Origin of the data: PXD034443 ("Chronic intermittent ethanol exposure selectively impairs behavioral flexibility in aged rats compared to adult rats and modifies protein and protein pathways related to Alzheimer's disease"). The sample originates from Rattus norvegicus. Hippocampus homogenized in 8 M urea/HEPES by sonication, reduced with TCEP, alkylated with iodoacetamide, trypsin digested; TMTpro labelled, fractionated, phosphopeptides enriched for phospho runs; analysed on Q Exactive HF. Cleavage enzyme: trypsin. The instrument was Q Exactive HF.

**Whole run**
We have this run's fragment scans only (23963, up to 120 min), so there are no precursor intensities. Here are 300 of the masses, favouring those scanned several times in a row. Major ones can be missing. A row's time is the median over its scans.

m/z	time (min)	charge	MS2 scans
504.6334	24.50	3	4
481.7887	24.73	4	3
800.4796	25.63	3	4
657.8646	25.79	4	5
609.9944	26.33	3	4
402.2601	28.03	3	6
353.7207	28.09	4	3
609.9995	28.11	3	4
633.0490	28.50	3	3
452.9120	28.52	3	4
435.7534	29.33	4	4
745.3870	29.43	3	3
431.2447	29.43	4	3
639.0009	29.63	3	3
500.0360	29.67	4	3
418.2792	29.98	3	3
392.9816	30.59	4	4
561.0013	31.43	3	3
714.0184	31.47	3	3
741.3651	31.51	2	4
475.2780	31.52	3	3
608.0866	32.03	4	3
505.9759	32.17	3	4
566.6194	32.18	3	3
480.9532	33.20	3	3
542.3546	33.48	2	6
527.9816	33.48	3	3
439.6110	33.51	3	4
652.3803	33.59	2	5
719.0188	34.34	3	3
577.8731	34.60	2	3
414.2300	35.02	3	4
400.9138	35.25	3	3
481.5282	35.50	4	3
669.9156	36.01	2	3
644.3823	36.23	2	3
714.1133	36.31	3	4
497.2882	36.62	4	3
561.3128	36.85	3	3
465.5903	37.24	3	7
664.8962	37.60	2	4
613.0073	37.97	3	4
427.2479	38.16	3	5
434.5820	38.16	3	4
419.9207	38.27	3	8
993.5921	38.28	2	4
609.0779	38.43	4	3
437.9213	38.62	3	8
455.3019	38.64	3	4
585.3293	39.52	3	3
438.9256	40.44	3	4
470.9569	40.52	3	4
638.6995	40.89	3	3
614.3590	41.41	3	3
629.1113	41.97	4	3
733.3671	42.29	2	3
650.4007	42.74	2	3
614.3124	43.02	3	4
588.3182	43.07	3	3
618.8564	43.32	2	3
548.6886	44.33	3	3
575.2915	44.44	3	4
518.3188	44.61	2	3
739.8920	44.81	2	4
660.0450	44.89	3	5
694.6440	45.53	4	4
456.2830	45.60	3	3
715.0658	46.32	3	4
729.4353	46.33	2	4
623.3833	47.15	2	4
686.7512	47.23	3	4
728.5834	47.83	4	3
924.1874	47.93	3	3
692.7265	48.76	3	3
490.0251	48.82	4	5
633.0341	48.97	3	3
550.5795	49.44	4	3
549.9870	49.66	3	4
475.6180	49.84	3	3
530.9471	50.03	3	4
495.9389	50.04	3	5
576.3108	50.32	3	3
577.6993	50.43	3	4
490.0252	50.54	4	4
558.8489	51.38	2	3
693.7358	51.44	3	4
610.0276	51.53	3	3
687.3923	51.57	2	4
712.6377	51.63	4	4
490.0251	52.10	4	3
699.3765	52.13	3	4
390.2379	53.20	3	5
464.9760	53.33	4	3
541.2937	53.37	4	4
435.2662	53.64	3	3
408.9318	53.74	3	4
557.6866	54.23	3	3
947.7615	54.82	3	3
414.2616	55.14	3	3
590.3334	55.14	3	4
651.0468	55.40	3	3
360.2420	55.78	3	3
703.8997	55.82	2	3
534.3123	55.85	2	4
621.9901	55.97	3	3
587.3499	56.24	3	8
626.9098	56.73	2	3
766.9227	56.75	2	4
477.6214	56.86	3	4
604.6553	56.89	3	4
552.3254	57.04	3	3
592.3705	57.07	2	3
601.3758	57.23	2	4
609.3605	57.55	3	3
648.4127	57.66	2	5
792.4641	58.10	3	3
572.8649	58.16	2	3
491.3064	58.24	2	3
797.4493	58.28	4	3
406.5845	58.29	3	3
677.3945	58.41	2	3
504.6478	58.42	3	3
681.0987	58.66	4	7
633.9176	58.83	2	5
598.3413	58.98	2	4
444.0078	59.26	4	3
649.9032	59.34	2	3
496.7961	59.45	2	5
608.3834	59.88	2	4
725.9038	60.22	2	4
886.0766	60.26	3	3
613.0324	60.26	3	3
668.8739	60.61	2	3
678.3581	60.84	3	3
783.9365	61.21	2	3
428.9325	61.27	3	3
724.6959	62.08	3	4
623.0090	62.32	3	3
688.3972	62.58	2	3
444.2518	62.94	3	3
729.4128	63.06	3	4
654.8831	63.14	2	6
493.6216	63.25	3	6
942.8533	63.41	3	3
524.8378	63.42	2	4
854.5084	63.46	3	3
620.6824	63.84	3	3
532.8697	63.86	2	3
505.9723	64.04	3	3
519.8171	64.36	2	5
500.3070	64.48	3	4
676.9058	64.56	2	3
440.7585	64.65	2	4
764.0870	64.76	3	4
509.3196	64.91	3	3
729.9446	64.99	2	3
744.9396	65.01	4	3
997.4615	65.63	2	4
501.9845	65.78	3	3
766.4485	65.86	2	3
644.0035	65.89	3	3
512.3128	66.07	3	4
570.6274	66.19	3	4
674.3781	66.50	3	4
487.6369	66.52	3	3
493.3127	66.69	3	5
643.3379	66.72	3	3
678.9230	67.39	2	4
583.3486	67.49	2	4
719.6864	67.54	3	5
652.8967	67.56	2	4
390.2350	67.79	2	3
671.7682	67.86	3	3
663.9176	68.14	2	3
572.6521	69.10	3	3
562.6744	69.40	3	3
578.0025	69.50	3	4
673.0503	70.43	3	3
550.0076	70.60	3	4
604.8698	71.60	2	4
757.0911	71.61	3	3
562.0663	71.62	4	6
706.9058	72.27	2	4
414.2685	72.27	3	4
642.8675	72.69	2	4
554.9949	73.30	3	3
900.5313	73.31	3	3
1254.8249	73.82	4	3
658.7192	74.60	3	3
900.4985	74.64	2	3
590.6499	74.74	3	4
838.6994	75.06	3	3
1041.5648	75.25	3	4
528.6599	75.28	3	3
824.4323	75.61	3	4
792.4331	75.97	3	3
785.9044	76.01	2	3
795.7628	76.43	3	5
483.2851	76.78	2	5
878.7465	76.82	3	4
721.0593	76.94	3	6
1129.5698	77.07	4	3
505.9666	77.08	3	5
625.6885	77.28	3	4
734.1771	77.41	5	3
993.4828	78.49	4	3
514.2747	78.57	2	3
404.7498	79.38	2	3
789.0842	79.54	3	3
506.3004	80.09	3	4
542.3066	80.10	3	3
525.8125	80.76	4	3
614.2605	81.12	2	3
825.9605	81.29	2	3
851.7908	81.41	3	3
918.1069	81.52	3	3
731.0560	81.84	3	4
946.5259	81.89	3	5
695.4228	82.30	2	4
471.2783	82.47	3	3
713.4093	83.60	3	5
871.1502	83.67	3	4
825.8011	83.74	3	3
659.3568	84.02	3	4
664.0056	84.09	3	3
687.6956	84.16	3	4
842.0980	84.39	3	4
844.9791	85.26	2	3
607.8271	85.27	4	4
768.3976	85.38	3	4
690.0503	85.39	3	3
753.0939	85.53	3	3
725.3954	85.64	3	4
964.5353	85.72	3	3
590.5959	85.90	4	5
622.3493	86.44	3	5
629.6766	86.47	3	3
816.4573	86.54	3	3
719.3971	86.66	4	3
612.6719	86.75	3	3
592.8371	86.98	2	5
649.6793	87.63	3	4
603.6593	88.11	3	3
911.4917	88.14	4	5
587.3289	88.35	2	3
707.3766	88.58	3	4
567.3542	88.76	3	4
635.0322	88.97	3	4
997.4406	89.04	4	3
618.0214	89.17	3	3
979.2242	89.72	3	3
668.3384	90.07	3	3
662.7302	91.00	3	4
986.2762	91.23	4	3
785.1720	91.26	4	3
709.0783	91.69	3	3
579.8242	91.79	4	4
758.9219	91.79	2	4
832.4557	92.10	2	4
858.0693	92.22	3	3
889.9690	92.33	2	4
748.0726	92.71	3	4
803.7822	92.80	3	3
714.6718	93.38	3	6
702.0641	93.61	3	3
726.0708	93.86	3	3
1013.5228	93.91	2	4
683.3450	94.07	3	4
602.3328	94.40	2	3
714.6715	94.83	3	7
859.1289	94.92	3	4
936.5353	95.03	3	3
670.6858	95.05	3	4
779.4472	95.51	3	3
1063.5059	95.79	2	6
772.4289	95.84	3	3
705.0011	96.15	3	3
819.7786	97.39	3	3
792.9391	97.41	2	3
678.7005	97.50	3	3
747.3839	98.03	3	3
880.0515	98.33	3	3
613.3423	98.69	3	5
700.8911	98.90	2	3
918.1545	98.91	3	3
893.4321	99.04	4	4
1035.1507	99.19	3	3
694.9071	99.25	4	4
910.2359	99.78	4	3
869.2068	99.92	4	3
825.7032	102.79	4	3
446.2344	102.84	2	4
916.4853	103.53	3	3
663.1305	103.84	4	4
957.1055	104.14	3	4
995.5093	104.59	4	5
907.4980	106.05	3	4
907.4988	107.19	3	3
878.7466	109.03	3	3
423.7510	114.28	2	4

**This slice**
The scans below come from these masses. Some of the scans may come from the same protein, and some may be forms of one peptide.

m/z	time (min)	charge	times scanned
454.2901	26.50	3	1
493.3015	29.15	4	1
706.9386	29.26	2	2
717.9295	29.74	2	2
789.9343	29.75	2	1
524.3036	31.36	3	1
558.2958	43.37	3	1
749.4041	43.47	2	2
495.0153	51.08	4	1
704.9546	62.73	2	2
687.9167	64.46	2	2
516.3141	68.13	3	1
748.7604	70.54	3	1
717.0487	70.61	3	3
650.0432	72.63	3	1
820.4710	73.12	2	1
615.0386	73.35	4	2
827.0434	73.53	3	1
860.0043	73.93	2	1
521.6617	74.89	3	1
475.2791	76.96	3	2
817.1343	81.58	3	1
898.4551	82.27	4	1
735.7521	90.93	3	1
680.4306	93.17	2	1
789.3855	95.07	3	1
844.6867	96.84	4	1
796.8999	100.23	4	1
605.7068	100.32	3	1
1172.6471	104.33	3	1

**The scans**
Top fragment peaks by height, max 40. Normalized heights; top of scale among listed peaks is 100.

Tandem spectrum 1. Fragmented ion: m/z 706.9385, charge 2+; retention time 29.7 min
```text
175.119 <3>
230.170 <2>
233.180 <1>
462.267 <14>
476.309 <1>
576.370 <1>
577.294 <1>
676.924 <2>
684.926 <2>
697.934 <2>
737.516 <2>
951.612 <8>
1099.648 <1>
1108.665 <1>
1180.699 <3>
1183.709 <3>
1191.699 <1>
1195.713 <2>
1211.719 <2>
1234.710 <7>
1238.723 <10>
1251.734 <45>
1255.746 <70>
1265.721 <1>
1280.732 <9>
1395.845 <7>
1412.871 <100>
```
Likeliest peptide: [+304.2071]-K[+304.2071]VDVTSR - 90%
Ion assignments:
175.119 → y1
462.267 → y4
576.370 → b5^2+
577.294 → y5
697.934 → prec-H2O^2+
737.516 → b1
951.612 → b3
1412.871 → prec

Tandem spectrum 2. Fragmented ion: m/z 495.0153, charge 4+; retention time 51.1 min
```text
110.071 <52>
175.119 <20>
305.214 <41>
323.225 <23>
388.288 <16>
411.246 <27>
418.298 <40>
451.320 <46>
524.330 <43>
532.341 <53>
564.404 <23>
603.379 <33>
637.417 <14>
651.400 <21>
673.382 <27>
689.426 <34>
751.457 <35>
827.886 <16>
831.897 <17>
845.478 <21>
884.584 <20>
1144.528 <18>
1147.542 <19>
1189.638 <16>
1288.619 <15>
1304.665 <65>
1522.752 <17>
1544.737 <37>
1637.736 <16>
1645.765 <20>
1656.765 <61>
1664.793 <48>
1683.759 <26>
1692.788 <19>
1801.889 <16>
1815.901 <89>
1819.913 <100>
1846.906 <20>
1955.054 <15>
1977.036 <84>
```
Likeliest peptide: [+304.2071]-RLDEELEDAEK[+304.2071] with a sodium ion in place of a proton (+21.982 Da) (unlocalised) - 35%
Ion assignments:
305.214 → cleaved tag
451.320 → y1
673.382 → y3
689.426 → b3
1189.638 → b7
1288.619 → y8
1304.665 → b8
1977.036 → prec

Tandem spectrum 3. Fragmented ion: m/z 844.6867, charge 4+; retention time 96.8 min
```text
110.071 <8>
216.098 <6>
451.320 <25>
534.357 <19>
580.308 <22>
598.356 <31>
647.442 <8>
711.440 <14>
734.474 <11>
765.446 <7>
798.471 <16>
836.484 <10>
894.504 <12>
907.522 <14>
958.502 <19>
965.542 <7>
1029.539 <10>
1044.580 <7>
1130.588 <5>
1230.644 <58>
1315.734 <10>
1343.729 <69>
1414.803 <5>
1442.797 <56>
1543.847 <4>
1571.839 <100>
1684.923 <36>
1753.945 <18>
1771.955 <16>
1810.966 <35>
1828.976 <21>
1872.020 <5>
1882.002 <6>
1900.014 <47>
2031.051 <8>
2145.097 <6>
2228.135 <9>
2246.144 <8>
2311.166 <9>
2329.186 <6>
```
Likeliest peptide: [+304.2071]-FEALAAHDALVELSGAMNTTAC[+57.0215]SLM[+15.9949]K[+304.2071] - 99%
Ion assignments:
110.071 → imm H
216.098 → internal-NT
451.320 → y1
534.357 → y2-CH4SO
580.308 → b8^2+
598.356 → y2
647.442 → y3-CH4SO
711.440 → y3
734.474 → y4-CH4SO
765.446 → b4
798.471 → y4
836.484 → b5
894.504 → y5-CH4SO
907.522 → b6
958.502 → y5
965.542 → y6-CH4SO
1029.539 → y6
1044.580 → b7
1130.588 → y7
1230.644 → b9
1315.734 → a10
1343.729 → b10
1414.803 → a11
1442.797 → b11
1543.847 → a12
1571.839 → b12
1684.923 → b13
1753.945 → b14-H2O
1771.955 → b14
1810.966 → b15-H2O
1828.976 → b15
1872.020 → a16
1882.002 → b16-H2O
1900.014 → b16
2031.051 → b17
2145.097 → b18
2228.135 → b19-H2O
2246.144 → b19
2329.186 → b20-H2O

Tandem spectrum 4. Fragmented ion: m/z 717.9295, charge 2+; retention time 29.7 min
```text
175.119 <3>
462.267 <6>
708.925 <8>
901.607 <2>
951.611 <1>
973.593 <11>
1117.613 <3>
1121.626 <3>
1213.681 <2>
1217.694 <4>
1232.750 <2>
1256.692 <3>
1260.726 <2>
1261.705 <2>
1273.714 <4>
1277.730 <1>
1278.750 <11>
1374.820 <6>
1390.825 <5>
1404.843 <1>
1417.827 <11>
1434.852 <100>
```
Likeliest peptide: [+304.2071]-K[+304.2071]VDVTSR with a sodium ion in place of a proton (+21.982 Da) (unlocalised) - 25%
Ion assignments:
175.119 → y1
462.267 → y4
708.925 → prec-H2O^2+
973.593 → b3
1232.750 → a6
1260.726 → b6
1434.852 → prec

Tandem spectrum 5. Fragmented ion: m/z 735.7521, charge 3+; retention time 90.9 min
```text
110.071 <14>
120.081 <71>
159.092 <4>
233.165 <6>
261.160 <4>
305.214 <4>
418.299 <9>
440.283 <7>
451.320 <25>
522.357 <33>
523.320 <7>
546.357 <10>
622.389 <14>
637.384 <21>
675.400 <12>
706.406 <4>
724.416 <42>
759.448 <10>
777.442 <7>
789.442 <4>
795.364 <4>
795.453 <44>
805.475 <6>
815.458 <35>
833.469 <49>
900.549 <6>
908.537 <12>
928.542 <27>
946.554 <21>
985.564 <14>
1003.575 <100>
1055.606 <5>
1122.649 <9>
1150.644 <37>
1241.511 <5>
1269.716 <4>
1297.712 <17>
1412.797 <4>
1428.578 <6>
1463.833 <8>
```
Likeliest peptide: [+304.2071]-IQEGTLGFFIASDAK[+304.2071] - 99%
Ion assignments:
120.081 → imm F
233.165 → internal-FI-CO
261.160 → internal-FI
305.214 → cleaved tag
418.299 → b1
451.320 → y1
522.357 → y2
546.357 → b2
637.384 → y3
675.400 → b3
706.406 → y4-H2O
724.416 → y4
777.442 → y5-H2O
795.453 → y5
805.475 → a5
815.458 → b5-H2O
833.469 → b5
908.537 → y6
928.542 → b6-H2O
946.554 → b6
985.564 → b7-H2O
1003.575 → b7
1055.606 → y7
1122.649 → a8
1150.644 → b8
1269.716 → a9
1297.712 → b9
1463.833 → b11-H2O

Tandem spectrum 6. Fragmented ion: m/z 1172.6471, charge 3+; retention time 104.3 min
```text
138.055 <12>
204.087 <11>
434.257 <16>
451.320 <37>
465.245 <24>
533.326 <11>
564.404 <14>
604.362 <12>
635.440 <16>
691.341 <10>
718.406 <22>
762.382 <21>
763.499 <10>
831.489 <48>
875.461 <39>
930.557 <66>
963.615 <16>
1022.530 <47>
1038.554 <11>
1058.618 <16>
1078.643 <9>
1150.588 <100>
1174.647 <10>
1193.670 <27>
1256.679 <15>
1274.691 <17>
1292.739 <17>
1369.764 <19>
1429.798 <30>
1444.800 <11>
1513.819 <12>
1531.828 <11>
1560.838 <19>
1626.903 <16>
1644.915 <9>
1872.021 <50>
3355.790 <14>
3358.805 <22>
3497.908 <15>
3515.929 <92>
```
Likeliest peptide: [+304.2071]-EVANLVQDTLGSLPTIMHVDDSLQAIK[+304.2071] - 99%
Ion assignments:
434.257 → b1
451.320 → y1
533.326 → b2
564.404 → y2
604.362 → b3
635.440 → y3
718.406 → b4
763.499 → y4
831.489 → b5
930.557 → b6
963.615 → y6
1058.618 → b7
1078.643 → y7
1193.670 → y8
1256.679 → b9-H2O
1274.691 → b9
1292.739 → y9
1369.764 → b10-H2O
1429.798 → y10
1444.800 → b11
1513.819 → b12-H2O
1531.828 → b12
1560.838 → y11
1626.903 → b13-H2O
1644.915 → b13
1872.021 → y14
3515.929 → prec

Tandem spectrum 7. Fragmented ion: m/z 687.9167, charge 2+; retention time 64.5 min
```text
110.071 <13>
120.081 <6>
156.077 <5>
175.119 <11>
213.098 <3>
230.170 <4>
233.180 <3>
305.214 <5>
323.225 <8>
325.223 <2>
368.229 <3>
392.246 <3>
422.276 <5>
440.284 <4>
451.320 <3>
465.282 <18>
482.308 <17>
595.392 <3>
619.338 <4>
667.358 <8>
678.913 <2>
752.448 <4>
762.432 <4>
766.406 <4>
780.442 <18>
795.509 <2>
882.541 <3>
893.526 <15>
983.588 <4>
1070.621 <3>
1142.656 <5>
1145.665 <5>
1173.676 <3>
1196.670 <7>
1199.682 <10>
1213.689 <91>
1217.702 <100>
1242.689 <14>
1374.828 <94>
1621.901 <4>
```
Likeliest peptide: [+304.2071]-STSSLIPPIR - 99%
Ion assignments:
175.119 → y1
305.214 → cleaved tag
368.229 → y3-NH3
392.246 → b1
465.282 → y4-NH3
482.308 → y4
595.392 → y5
667.358 → b4
678.913 → prec-H2O^2+
752.448 → a5
762.432 → b5-H2O
780.442 → b5
795.509 → y7
882.541 → y8
893.526 → b6
983.588 → y9
1374.828 → prec

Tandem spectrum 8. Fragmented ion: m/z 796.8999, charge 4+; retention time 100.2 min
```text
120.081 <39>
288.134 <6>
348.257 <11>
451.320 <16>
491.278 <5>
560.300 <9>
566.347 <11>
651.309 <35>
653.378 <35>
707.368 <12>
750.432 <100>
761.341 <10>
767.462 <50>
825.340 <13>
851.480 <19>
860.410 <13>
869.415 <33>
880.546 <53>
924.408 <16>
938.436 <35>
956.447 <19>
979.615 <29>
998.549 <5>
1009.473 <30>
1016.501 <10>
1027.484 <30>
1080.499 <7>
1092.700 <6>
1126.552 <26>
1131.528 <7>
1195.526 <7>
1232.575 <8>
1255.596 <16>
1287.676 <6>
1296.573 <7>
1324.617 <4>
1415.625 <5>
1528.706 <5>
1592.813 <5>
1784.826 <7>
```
Likeliest peptide: [+304.2071]-DAC[+57.0215]FASAVEC[+57.0215]LQQISTTFTPSDK[+304.2071] - 99%
Ion assignments:
120.081 → imm F
451.320 → y1
491.278 → b2
566.347 → y2
651.309 → b3
653.378 → y3
750.432 → y4
851.480 → y5
869.415 → b5
938.436 → b6-H2O
956.447 → b6
998.549 → y6
1009.473 → b7-H2O
1027.484 → b7
1126.552 → b8
1255.596 → b9
1287.676 → y9
1415.625 → b10
1528.706 → b11
1784.826 → b13
Apparently also in the isolation window: [+304.2071]-YSVLLVLTDGVVSDM[+15.9949]AETR [z=3] - b4 767.462, y7 825.340, b5 880.546, y8 924.408, b6 979.615, y10 1080.499, b7 1092.700, y11 1195.526, y12 1296.573

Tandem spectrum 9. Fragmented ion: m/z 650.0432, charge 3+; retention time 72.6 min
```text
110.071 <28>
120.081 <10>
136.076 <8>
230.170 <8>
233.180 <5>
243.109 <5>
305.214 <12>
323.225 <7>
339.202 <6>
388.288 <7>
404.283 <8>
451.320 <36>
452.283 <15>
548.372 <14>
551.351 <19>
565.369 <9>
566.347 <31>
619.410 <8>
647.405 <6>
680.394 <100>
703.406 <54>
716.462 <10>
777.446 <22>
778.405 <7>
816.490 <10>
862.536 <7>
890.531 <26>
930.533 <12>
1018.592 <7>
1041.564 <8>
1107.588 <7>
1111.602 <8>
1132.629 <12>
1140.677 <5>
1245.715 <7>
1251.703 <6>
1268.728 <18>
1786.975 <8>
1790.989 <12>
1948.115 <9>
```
Likeliest peptide: [+304.2071]-FIDPLQNLHDK[+304.2071] - 99%
Ion assignments:
110.071 → imm H
120.081 → imm F
243.109 → internal-QN
305.214 → cleaved tag
339.202 → internal-PLQ
451.320 → y1
452.283 → b1
565.369 → b2
566.347 → y2
680.394 → b3
703.406 → y3
777.446 → b4
816.490 → y4
862.536 → a5
890.531 → b5
930.533 → y5
1018.592 → b6
1041.564 → y6-NH3
1132.629 → b7
1245.715 → b8
1251.703 → y8-NH3
1268.728 → y8
1948.115 → prec

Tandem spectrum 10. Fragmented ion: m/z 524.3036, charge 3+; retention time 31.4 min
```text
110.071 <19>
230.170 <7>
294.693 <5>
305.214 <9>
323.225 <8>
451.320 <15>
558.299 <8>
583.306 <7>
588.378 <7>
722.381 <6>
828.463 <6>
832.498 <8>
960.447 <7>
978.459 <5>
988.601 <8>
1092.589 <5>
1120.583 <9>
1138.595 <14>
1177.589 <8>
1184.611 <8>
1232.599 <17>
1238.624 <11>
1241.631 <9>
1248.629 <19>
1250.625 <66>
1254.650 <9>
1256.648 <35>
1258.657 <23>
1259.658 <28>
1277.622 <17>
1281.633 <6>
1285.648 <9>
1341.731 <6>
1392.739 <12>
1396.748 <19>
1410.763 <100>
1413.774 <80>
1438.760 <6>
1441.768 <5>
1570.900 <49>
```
Likeliest peptide: [+304.2071]-YDRPFHK[+304.2071] - 90%
Ion assignments:
110.071 → imm H
294.693 → y2^2+
305.214 → cleaved tag
451.320 → y1
583.306 → b2
588.378 → y2
722.381 → b3-NH3
832.498 → y4
988.601 → y5
1092.589 → a6
1120.583 → b6
1570.900 → prec

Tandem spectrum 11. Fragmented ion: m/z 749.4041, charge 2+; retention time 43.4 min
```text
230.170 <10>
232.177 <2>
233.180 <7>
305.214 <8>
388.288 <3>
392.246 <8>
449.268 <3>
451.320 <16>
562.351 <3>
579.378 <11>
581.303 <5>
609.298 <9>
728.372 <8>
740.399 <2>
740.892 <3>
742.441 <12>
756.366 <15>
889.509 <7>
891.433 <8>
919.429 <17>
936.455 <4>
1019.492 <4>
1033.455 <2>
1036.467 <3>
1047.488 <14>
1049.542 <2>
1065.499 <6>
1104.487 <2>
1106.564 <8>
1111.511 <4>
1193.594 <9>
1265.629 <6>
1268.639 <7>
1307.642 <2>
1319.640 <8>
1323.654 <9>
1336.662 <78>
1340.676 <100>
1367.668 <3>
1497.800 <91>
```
Likeliest peptide: [+304.2071]-SGC[+57.0215]FYQK[+304.2071] - 99%
Ion assignments:
305.214 → cleaved tag
392.246 → b1
449.268 → b2
451.320 → y1
562.351 → y2-NH3
579.378 → y2
581.303 → a3
609.298 → b3
728.372 → a4
740.399 → prec-H2O^2+
740.892 → prec-NH3^2+
742.441 → y3
756.366 → b4
889.509 → y4
891.433 → a5
919.429 → b5
1019.492 → a6
1047.488 → b6
1049.542 → y5
1106.564 → y6
1497.800 → prec

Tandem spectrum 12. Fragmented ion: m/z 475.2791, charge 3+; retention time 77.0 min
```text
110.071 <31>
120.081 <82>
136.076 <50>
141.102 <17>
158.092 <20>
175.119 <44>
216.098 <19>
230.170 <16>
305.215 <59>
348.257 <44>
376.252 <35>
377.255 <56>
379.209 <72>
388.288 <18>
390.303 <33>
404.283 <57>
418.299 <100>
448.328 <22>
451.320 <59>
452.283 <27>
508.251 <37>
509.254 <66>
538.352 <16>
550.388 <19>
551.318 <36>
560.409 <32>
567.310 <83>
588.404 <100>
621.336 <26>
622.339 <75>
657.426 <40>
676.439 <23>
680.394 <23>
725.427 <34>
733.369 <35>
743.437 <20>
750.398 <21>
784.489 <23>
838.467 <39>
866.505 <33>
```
Likeliest peptide: [+304.2071]-IGLSQLEGFR - 99%
Ion assignments:
120.081 → imm F
158.092 → y1-NH3
175.119 → y1
305.215 → cleaved tag
379.209 → y3
390.303 → a1
418.299 → b1
508.251 → y4
560.409 → a3
588.404 → b3
621.336 → y5
657.426 → b4-H2O

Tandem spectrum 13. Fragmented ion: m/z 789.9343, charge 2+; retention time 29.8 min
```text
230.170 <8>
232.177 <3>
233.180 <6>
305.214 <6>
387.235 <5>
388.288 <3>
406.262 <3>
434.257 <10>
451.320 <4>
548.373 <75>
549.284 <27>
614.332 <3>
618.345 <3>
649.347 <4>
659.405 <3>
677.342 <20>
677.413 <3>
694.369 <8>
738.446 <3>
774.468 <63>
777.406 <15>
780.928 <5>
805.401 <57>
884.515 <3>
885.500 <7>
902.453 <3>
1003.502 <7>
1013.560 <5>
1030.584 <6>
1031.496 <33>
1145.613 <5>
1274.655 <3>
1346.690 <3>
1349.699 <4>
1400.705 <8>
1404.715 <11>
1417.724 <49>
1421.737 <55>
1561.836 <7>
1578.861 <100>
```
Likeliest peptide: [+304.2071]-EDQQPEPK[+304.2071] - 99%
Ion assignments:
305.214 → cleaved tag
406.262 → a1
434.257 → b1
451.320 → y1
548.373 → y2
549.284 → b2
649.347 → a3
659.405 → y3-H2O
677.342 → b3
677.413 → y3
774.468 → y4
777.406 → a4
780.928 → prec-H2O^2+
805.401 → b4
884.515 → y5-H2O
885.500 → y5-NH3
902.453 → b5
1003.502 → a6
1013.560 → y6-NH3
1030.584 → y6
1031.496 → b6
1145.613 → y7
1578.861 → prec

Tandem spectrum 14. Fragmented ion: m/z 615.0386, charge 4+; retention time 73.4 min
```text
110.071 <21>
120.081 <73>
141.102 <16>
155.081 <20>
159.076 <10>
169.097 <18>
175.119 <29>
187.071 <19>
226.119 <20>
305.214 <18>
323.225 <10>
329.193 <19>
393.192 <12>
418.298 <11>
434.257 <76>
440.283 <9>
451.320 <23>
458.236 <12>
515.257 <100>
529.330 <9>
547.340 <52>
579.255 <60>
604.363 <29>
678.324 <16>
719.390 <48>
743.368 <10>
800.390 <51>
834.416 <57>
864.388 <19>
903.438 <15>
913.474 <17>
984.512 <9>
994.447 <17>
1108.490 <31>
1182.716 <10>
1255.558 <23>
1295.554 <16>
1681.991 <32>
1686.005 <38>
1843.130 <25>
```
Likeliest peptide: [+304.2071]-ELGDDC[+57.0215]NFGPALGEVGEAM[+15.9949]R - 99%
Ion assignments:
120.081 → imm F
141.102 → internal-PA-CO
155.081 → internal-GP
159.076 → internal-GE-CO
169.097 → internal-PA
175.119 → y1
187.071 → internal-GE
226.119 → internal-GPA
305.214 → cleaved tag
329.193 → y3-CH4SO
393.192 → y3
434.257 → b1
458.236 → y4-CH4SO
515.257 → y5-CH4SO
529.330 → b2-H2O
547.340 → b2
579.255 → y5
604.363 → b3
678.324 → y6
719.390 → b4
743.368 → y7-CH4SO
800.390 → y8-CH4SO
834.416 → b5
864.388 → y8
913.474 → y9-CH4SO
984.512 → y10-CH4SO
994.447 → b6
1108.490 → b7
1255.558 → b8
1295.554 → b9-NH3

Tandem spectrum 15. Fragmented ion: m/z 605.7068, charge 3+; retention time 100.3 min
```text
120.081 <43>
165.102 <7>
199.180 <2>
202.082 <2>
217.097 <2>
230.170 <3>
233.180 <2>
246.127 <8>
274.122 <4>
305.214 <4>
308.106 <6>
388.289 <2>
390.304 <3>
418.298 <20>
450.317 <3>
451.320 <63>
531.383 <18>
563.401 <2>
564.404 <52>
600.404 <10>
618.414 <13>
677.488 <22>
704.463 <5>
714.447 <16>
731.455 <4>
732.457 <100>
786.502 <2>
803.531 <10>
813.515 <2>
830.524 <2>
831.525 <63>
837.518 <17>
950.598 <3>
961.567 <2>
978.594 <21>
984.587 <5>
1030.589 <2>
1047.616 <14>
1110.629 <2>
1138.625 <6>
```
Likeliest peptide: [+304.2071]-ILSNVFC[+57.0215]LIK[+304.2071] - 99%
Ion assignments:
120.081 → imm F
202.082 → internal-SN
246.127 → internal-C[+57.0215]L-CO
274.122 → internal-C[+57.0215]L
305.214 → cleaved tag
308.106 → internal-FC[+57.0215]
390.304 → a1
418.298 → b1
451.320 → y1
531.383 → b2
564.404 → y2
600.404 → b3-H2O
618.414 → b3
677.488 → y3
704.463 → a4
714.447 → b4-H2O
732.457 → b4
803.531 → a5
813.515 → b5-H2O
831.525 → b5
837.518 → y4
950.598 → a6
961.567 → b6-NH3
978.594 → b6
984.587 → y5
1110.629 → a7
1138.625 → b7

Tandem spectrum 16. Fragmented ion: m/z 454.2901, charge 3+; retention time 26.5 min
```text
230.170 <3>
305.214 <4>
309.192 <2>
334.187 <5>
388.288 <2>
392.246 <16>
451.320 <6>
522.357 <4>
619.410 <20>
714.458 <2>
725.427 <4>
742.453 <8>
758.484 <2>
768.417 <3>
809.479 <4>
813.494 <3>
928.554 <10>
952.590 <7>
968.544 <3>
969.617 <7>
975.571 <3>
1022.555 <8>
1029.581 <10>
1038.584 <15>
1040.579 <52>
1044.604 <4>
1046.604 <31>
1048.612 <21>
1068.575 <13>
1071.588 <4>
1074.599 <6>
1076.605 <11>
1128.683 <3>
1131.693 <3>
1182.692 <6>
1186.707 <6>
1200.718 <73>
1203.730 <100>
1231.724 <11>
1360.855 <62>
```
Likeliest peptide: [+304.2071]-SPPRPAK[+304.2071] - 75%
Ion assignments:
305.214 → cleaved tag
392.246 → b1
451.320 → y1
522.357 → y2
619.410 → y3
714.458 → a4
725.427 → b4-NH3
742.453 → b4
758.484 → y4-NH3
952.590 → y6-NH3
969.617 → y6
1360.855 → prec

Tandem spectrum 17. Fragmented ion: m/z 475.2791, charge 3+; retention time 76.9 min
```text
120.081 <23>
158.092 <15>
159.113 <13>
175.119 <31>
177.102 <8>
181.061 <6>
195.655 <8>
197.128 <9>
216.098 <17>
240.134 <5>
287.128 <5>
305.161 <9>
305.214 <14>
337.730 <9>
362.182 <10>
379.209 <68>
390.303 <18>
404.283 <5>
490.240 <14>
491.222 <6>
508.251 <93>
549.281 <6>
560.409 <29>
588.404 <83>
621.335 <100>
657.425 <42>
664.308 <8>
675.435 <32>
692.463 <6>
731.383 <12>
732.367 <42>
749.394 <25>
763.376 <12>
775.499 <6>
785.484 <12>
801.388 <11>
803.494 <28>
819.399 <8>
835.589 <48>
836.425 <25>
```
The same precursor as scan 12 and at about the same time. The peaks in common include that scan's b3, y1, y3, y4 and y5.
Likeliest peptide: [+304.2071]-IGLSQLEGFR - 99%
Ion assignments:
120.081 → imm F
158.092 → y1-NH3
175.119 → y1
216.098 → internal-SQ
305.161 → y2-NH3
305.214 → cleaved tag
362.182 → y3-NH3
379.209 → y3
390.303 → a1
490.240 → y4-H2O
491.222 → y4-NH3
508.251 → y4
560.409 → a3
588.404 → b3
621.335 → y5
657.425 → b4-H2O
675.435 → b4
731.383 → y6-H2O
732.367 → y6-NH3
749.394 → y6
775.499 → a5
785.484 → b5-H2O
803.494 → b5
819.399 → y7-NH3
836.425 → y7

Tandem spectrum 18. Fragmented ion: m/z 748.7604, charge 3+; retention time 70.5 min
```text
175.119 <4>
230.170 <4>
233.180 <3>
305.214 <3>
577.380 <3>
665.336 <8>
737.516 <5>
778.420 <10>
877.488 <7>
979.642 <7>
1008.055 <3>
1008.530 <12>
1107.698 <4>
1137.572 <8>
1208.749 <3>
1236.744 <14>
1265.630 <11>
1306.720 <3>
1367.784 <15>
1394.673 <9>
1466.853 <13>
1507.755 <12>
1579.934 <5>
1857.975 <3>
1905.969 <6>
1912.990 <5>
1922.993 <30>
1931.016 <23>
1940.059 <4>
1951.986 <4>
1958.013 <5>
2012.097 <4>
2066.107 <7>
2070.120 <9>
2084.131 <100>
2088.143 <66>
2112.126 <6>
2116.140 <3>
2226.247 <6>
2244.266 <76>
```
Likeliest peptide: [+304.2071]-K[+304.2071]LEQEMVLSQAFGR - 99%
Ion assignments:
175.119 → y1
305.214 → cleaved tag
665.336 → y6
737.516 → b1
778.420 → y7
877.488 → y8
979.642 → b3
1008.530 → y9
1107.698 → b4
1137.572 → y10
1208.749 → a5
1236.744 → b5
1265.630 → y11
1367.784 → b6
1394.673 → y12
1466.853 → b7
1507.755 → y13
1579.934 → b8
2244.266 → prec

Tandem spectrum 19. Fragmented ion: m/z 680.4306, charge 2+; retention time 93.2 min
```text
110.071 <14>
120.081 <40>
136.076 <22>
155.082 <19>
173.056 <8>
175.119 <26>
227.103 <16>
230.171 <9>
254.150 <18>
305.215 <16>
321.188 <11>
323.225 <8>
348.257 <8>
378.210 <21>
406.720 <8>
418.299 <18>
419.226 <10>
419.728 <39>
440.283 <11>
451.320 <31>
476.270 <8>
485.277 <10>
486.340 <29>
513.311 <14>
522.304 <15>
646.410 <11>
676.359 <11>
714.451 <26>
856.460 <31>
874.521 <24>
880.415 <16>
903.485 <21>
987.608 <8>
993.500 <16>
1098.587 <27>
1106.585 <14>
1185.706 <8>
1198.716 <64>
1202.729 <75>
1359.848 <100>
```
Likeliest peptide: [+304.2071]-ILDLDLVVR - 99%
Ion assignments:
175.119 → y1
305.215 → cleaved tag
418.299 → b1
486.340 → y4
646.410 → b3
714.451 → y6
874.521 → b5
987.608 → b6
1359.848 → prec

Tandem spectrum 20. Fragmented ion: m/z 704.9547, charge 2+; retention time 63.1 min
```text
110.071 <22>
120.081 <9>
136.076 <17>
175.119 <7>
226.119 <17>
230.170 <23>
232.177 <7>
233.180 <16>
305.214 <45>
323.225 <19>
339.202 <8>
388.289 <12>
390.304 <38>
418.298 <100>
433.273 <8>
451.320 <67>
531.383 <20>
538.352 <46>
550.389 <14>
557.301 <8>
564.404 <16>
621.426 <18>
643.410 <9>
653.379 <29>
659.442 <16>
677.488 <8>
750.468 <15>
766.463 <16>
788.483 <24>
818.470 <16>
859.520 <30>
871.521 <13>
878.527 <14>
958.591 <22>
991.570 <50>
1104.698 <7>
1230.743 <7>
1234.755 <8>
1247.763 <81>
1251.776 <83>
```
Likeliest peptide: [+304.2071]-LLQEAVK[+304.2071] - 99%
Ion assignments:
305.214 → cleaved tag
390.304 → a1
418.298 → b1
451.320 → y1
531.383 → b2
550.389 → y2
621.426 → y3
659.442 → b3
750.468 → y4
788.483 → b4
859.520 → b5
878.527 → y5
958.591 → b6

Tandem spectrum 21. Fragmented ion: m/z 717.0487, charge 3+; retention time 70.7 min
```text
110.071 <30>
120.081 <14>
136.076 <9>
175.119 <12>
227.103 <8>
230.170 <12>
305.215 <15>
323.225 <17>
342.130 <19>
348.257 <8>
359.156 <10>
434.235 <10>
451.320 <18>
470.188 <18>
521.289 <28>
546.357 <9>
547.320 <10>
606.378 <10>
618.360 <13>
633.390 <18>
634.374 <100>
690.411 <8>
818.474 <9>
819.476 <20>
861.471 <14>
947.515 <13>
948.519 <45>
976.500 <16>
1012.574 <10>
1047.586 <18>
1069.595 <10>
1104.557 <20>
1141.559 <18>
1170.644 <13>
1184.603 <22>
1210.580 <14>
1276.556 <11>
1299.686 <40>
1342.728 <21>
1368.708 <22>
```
Likeliest peptide: [+304.2071]-SELPEDQVEVTALASTR - 99%
Ion assignments:
175.119 → y1
305.215 → cleaved tag
342.130 → internal-PED
434.235 → y4
470.188 → internal-PEDQ
521.289 → b2
547.320 → y5
606.378 → a3
618.360 → y6
634.374 → b3
818.474 → y8
947.515 → y9
1184.603 → b8-H2O

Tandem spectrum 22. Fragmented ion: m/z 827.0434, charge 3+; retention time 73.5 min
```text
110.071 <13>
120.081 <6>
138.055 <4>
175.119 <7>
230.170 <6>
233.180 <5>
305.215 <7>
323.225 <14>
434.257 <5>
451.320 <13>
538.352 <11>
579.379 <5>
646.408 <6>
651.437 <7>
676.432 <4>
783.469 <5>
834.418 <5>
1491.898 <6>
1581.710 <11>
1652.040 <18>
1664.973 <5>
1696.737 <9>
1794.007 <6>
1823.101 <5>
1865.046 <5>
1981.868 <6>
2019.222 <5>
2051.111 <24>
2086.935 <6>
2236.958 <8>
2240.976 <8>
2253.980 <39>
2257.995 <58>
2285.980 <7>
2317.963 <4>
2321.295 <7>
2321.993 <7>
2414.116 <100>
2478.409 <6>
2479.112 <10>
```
Likeliest peptide: [+304.2071]-ELGDDC[+57.0215]NFGPALGEVGEAM[+15.9949]R with a sodium ion in place of a proton (+21.982 Da) (unlocalised) - 30%; else [+304.2071]-ESGGDSDGQQALGETDHC[+57.0215]RR - 5%
The evidence is split between these peptides.
Ion assignments for the leading candidate:
120.081 → imm F
175.119 → y1
305.215 → cleaved tag
434.257 → b1
834.418 → b5
1581.710 → y15-CH4SO
1696.737 → y16-CH4SO
1981.868 → y19-CH4SO
2086.935 → b17
2479.112 → prec

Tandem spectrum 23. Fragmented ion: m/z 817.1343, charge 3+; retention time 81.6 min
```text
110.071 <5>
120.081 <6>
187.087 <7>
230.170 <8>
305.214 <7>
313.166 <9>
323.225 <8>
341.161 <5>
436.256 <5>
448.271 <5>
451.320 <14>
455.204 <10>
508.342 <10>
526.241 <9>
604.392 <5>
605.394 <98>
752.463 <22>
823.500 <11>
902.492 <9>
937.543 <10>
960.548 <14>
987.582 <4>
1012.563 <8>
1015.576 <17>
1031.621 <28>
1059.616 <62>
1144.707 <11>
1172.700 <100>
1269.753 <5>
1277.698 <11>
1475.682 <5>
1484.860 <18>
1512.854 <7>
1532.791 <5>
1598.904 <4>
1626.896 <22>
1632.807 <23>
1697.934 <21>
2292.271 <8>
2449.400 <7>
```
Likeliest peptide: [+304.2071]-RPFGVAVMDISDIVHGK[+304.2071] - 60%
Ion assignments:
110.071 → imm H
120.081 → imm F
305.214 → cleaved tag
451.320 → y1
508.342 → y2
1031.621 → b7
1059.616 → y7
1172.700 → y8
1277.698 → b9
2449.400 → prec

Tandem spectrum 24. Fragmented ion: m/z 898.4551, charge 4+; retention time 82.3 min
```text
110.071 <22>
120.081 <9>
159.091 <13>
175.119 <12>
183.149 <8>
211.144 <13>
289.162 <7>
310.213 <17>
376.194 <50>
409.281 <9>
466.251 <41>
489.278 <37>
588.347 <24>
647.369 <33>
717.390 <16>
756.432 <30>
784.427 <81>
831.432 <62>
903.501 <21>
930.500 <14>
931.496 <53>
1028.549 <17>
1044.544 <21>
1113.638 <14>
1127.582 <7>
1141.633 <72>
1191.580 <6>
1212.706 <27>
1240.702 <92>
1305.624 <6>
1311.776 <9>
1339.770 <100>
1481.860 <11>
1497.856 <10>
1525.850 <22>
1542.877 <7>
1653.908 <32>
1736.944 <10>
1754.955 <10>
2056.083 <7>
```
Likeliest peptide: [+304.2071]-LNDHFPLVVWQTGSGTQTNM[+15.9949]NVNEVISNR - 99%
Ion assignments:
110.071 → imm H
120.081 → imm F
159.091 → imm W
175.119 → y1
183.149 → internal-PL-CO
211.144 → internal-PL
289.162 → y2
310.213 → internal-PLV
376.194 → y3
409.281 → internal-PLVV
466.251 → b5^2+
489.278 → y4
588.347 → y5
647.369 → b3
717.390 → y6
756.432 → a4
784.427 → b4
831.432 → y7
903.501 → a5
930.500 → y8
931.496 → b5
1028.549 → b6
1044.544 → y9
1113.638 → a7
1127.582 → y10-CH4SO
1141.633 → b7
1191.580 → y10
1212.706 → a8
1240.702 → b8
1305.624 → y11
1311.776 → a9
1339.770 → b9
1497.856 → a10
1525.850 → b10
1653.908 → b11
1736.944 → b12-H2O
1754.955 → b12

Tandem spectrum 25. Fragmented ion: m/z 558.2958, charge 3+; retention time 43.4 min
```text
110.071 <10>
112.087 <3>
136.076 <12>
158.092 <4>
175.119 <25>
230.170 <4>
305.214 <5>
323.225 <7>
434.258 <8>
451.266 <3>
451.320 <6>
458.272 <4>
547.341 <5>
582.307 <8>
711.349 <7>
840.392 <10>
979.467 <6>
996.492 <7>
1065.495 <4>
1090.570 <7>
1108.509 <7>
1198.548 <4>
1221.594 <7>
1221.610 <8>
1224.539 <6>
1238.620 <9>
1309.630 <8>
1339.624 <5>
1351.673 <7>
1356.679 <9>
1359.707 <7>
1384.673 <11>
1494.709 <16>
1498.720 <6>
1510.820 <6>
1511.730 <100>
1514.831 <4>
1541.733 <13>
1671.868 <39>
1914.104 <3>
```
Likeliest peptide: [+304.2071]-EIEREEMYIR as its M+1 isotope - 99%
Ion assignments:
112.087 → imm R-NH3
136.076 → imm Y
158.092 → y1-NH3
175.119 → y1
305.214 → cleaved tag
434.258 → b1
451.266 → y3
547.341 → b2
582.307 → y4
711.349 → y5
840.392 → y6
979.467 → y7-NH3
996.492 → y7
1090.570 → b6
1108.509 → y8-NH3
1221.594 → y9-NH3
1221.610 → b7
1238.620 → y9
1356.679 → a8
1384.673 → b8
1671.868 → prec

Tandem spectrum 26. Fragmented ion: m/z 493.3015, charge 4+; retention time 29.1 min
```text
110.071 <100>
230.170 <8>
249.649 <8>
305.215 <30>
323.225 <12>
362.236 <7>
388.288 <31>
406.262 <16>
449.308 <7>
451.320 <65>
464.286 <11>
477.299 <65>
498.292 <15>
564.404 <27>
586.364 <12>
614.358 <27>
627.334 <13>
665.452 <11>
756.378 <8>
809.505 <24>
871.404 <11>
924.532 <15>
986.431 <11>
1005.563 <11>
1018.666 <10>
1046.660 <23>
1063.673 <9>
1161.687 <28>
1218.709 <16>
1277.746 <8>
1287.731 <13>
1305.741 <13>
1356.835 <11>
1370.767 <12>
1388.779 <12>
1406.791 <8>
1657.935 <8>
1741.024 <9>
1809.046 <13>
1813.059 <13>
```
Likeliest peptide: [+304.2071]-TAHK[+304.2071]N[+0.9840]GSTLK[+304.2071] - 99%
Ion assignments:
110.071 → imm H
305.215 → cleaved tag
406.262 → b1
449.308 → a2
451.320 → y1
477.299 → b2
564.404 → y2
586.364 → a3
614.358 → b3
665.452 → y3
809.505 → y5
924.532 → y6
1018.666 → a4
1046.660 → b4
1161.687 → b5
1218.709 → b6
1277.746 → a7
1287.731 → b7-H2O
1305.741 → b7
1356.835 → y7
1388.779 → b8-H2O
1406.791 → b8

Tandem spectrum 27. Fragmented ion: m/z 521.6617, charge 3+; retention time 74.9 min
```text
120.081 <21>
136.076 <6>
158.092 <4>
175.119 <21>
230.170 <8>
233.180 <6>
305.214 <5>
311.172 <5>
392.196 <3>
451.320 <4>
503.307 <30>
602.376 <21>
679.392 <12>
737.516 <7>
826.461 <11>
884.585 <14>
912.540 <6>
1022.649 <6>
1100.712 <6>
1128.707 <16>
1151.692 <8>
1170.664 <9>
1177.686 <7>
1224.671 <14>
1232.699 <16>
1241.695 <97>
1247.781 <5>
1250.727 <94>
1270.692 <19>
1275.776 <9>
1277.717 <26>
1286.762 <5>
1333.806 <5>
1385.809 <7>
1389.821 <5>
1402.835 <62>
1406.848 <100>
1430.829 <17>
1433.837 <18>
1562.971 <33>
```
Likeliest peptide: [+304.2071]-K[+304.2071]FPFFLR - 90%
Ion assignments:
120.081 → imm F
158.092 → y1-NH3
175.119 → y1
305.214 → cleaved tag
679.392 → y5
737.516 → b1
826.461 → y6
884.585 → b2
1100.712 → a4
1128.707 → b4
1247.781 → a5
1275.776 → b5
1562.971 → prec

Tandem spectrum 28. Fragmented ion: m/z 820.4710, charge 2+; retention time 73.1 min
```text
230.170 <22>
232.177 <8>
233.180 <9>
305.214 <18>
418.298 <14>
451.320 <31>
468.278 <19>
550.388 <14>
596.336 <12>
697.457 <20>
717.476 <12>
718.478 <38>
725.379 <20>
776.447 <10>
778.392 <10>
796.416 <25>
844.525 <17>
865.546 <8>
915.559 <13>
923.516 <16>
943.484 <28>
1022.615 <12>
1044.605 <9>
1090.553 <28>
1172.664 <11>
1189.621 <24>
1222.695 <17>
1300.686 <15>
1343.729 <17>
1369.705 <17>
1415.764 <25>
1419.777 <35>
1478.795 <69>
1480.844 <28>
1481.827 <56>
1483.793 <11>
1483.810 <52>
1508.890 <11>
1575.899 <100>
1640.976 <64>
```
Likeliest peptide: [+304.2071]-YQEAFFVK[+304.2071] - 99%
Ion assignments:
305.214 → cleaved tag
451.320 → y1
468.278 → b1
550.388 → y2
596.336 → b2
697.457 → y3
725.379 → b3
796.416 → b4
844.525 → y4
915.559 → y5
943.484 → b5
1044.605 → y6
1090.553 → b6
1172.664 → y7
1189.621 → b7

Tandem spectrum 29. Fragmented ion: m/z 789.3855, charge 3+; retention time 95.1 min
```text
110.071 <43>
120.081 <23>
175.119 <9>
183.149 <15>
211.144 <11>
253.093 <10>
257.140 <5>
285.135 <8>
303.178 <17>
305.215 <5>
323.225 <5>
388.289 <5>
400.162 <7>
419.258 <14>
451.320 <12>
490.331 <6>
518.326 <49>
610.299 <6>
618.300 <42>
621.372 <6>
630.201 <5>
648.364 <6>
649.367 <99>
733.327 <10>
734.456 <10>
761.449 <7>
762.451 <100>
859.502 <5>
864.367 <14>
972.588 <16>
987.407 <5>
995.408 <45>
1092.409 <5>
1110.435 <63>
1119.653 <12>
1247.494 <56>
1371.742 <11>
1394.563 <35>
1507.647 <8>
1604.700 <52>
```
Likeliest peptide: [+304.2071]-NVMIPIFHDMMDWEQR - 99%
Ion assignments:
110.071 → imm H
120.081 → imm F
175.119 → y1
183.149 → internal-IP-CO
211.144 → internal-IP
253.093 → internal-HD
257.140 → internal-FH-CO
285.135 → internal-FH
303.178 → y2
305.215 → cleaved tag
400.162 → internal-FHD
419.258 → b1
490.331 → a2
518.326 → b2
610.299 → internal-PIFHD
618.300 → y4
621.372 → a3
649.367 → b3
733.327 → y5
734.456 → a4
762.451 → b4
859.502 → b5
864.367 → y6
972.588 → b6
995.408 → y7
1110.435 → y8
1119.653 → b7
1247.494 → y9
1371.742 → b9
1394.563 → y10
1507.647 → y11
1604.700 → y12

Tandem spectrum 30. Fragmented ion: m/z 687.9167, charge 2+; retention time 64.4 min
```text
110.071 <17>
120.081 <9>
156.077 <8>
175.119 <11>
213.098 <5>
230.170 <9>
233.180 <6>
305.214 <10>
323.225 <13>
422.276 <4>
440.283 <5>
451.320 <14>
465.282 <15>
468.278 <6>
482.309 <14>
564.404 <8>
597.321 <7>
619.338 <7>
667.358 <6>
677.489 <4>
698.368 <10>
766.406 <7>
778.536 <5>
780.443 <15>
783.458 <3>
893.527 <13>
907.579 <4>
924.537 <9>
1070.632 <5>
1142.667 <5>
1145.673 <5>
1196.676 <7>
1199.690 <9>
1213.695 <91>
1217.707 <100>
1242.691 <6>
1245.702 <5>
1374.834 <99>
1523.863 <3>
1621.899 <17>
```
The same precursor as scan 7 and at about the same time. Recurring here: scan 7's b4, b5, b6, y1 and y4.
Likeliest peptide: [+304.2071]-STSSLIPPIR - 90%
Ion assignments:
175.119 → y1
305.214 → cleaved tag
465.282 → y4-NH3
482.309 → y4
667.358 → b4
780.443 → b5
893.527 → b6
1374.834 → prec

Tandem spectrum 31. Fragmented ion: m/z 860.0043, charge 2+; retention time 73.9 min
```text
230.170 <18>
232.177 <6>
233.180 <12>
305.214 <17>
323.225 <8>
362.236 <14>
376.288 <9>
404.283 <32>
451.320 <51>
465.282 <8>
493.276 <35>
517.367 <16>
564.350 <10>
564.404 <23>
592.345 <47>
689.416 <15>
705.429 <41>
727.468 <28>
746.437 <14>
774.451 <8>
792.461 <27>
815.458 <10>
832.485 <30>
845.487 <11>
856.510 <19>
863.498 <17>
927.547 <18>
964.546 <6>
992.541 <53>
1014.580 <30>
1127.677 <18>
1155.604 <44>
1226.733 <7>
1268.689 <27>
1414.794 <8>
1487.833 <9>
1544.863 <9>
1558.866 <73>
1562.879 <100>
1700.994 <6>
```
Likeliest peptide: [+304.2071]-GMVLSAEYIK[+304.2071] - 99%
Ion assignments:
305.214 → cleaved tag
362.236 → b1
451.320 → y1
465.282 → a2
493.276 → b2
564.350 → a3
564.404 → y2
592.345 → b3
705.429 → b4
727.468 → y3
774.451 → b5-H2O
792.461 → b5
845.487 → b6-H2O
856.510 → y4
863.498 → b6
927.547 → y5
964.546 → a7
992.541 → b7
1014.580 → y6
1155.604 → b8
1226.733 → y8
1268.689 → b9

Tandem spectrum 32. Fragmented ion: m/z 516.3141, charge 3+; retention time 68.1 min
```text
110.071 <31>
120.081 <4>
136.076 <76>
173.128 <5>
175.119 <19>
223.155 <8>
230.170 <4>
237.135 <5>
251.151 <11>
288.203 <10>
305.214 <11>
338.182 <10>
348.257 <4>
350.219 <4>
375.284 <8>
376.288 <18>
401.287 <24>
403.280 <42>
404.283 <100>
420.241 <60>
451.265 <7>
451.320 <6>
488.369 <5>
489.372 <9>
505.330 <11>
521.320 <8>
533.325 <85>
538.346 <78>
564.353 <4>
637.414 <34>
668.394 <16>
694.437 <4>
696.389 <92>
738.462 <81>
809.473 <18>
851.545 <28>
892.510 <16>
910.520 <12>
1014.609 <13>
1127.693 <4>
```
Likeliest peptide: [+304.2071]-DIYITVHIIR - 99%
Ion assignments:
110.071 → imm H
136.076 → imm Y
175.119 → y1
223.155 → internal-HI-CO
237.135 → internal-VH
251.151 → internal-HI
288.203 → y2
305.214 → cleaved tag
338.182 → internal-TVH
350.219 → internal-VHI
401.287 → y3
420.241 → b1
451.265 → internal-ITVH
505.330 → a2
521.320 → y4-NH3
533.325 → b2
538.346 → y4
564.353 → y9^2+
637.414 → y5
668.394 → a3
696.389 → b3
738.462 → y6
809.473 → b4
851.545 → y7
892.510 → b5-H2O
910.520 → b5
1014.609 → y8
1127.693 → y9

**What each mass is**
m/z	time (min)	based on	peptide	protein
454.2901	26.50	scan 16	[+304.2071]-SPPRPAK[+304.2071] (uncertain)	Mobp, if the peptide is right
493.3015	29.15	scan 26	[+304.2071]-TAHK[+304.2071]N[+0.9840]GSTLK[+304.2071]	Fh
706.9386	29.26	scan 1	[+304.2071]-K[+304.2071]VDVTSR	Sh3gl2
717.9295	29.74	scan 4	[+304.2071]-K[+304.2071]VDVTSR with a sodium ion in place of a proton (+21.982 Da); the site is not settled (only a guess)	Sh3gl2, if the peptide is right
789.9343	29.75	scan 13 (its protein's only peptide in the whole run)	[+304.2071]-EDQQPEPK[+304.2071]	Smap1 (rests on one peptide)
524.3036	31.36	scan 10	[+304.2071]-YDRPFHK[+304.2071]	Dock4
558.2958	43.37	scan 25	[+304.2071]-EIEREEMYIR as its M+1 isotope	Dock1
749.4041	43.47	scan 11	[+304.2071]-SGC[+57.0215]FYQK[+304.2071]	Mobp
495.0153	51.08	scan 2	[+304.2071]-RLDEELEDAEK[+304.2071] plus a sodium ion in place of a proton (+21.982 Da), site not determined (only a guess)	Psmd6, if the peptide is right
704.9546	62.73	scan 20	[+304.2071]-LLQEAVK[+304.2071]	Als2
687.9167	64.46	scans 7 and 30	[+304.2071]-STSSLIPPIR	Kcnma1
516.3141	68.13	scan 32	[+304.2071]-DIYITVHIIR	Dock4
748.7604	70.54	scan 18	[+304.2071]-K[+304.2071]LEQEMVLSQAFGR	Dagla
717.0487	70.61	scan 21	[+304.2071]-SELPEDQVEVTALASTR	Dagla
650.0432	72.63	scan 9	[+304.2071]-FIDPLQNLHDK[+304.2071]	Sh3gl2
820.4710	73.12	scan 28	[+304.2071]-YQEAFFVK[+304.2071]	Dock4
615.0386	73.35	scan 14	[+304.2071]-ELGDDC[+57.0215]NFGPALGEVGEAM[+15.9949]R	Sh3gl2
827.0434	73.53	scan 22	[+304.2071]-ELGDDC[+57.0215]NFGPALGEVGEAM[+15.9949]R + a sodium ion in place of a proton (+21.982 Da) (site open) (only a guess)	Sh3gl2, if the peptide is right
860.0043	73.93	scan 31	[+304.2071]-GMVLSAEYIK[+304.2071]	Dagla
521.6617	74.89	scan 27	[+304.2071]-K[+304.2071]FPFFLR	Dock4
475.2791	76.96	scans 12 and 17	[+304.2071]-IGLSQLEGFR	Dagla
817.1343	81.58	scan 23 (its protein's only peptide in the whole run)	[+304.2071]-RPFGVAVMDISDIVHGK[+304.2071] (uncertain)	Dock5, if the peptide is right (rests on one peptide)
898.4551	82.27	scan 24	[+304.2071]-LNDHFPLVVWQTGSGTQTNM[+15.9949]NVNEVISNR	Fh
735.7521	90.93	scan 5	[+304.2071]-IQEGTLGFFIASDAK[+304.2071]	Kcnma1
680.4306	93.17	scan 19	[+304.2071]-ILDLDLVVR	Dock1
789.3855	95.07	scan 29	[+304.2071]-NVMIPIFHDMMDWEQR	Dock4
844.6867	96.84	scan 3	[+304.2071]-FEALAAHDALVELSGAMNTTAC[+57.0215]SLM[+15.9949]K[+304.2071]	Fh
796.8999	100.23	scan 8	[+304.2071]-DAC[+57.0215]FASAVEC[+57.0215]LQQISTTFTPSDK[+304.2071]	Als2
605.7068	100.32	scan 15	[+304.2071]-ILSNVFC[+57.0215]LIK[+304.2071]	Dock4
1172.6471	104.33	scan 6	[+304.2071]-EVANLVQDTLGSLPTIMHVDDSLQAIK[+304.2071]	Dock4

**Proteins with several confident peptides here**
- Scans 1, 9 and 14: 3 peptides of Endophilin-A1 (Sh3gl2, O35179). These scans cover residues 39-45, 103-122 and 139-149 of its 352 residues. Scans 4 and 22 may belong here too.
- Scans 3, 24 and 26: 3 peptides of Fumarate hydratase, mitochondrial (Fh, P14408). These scans cover residues 129-157, 309-334 and 471-480 of its 507 residues.
- Scans 5, 7 and 30: 2 peptides of Calcium-activated potassium channel subunit alpha-1 (Kcnma1, F1LNC7). These scans cover residues 658-672 and 1247-1256 of its 1262 residues.
- Scans 6, 10, 15, 27, 28, 29 and 32: 7 peptides of Dedicator of cytokinesis protein 4 (Dock4, A0A8I5ZNR8). These scans cover residues 271-280, 782-808, 854-863, 1083-1098, 1334-1340, 1427-1433 and 1529-1536 of its 1978 residues.
- Scans 8 and 20: 2 peptides of Alsin (Als2, P0C5Y8). These scans cover residues 1401-1407 and 1543-1565 of its 1651 residues.
- Scans 12, 17, 18, 21 and 31: 4 peptides of Diacylglycerol lipase-alpha (Dagla, Q5YLM1). These scans cover residues 431-440, 442-455, 529-538 and 566-582 of its 1044 residues.
- Scans 19 and 25: 2 peptides of Dedicator of cyto-kinesis 1 (Dock1, A0ABK0LYE1). These scans cover residues 159-167 and 1230-1239 of its 1885 residues.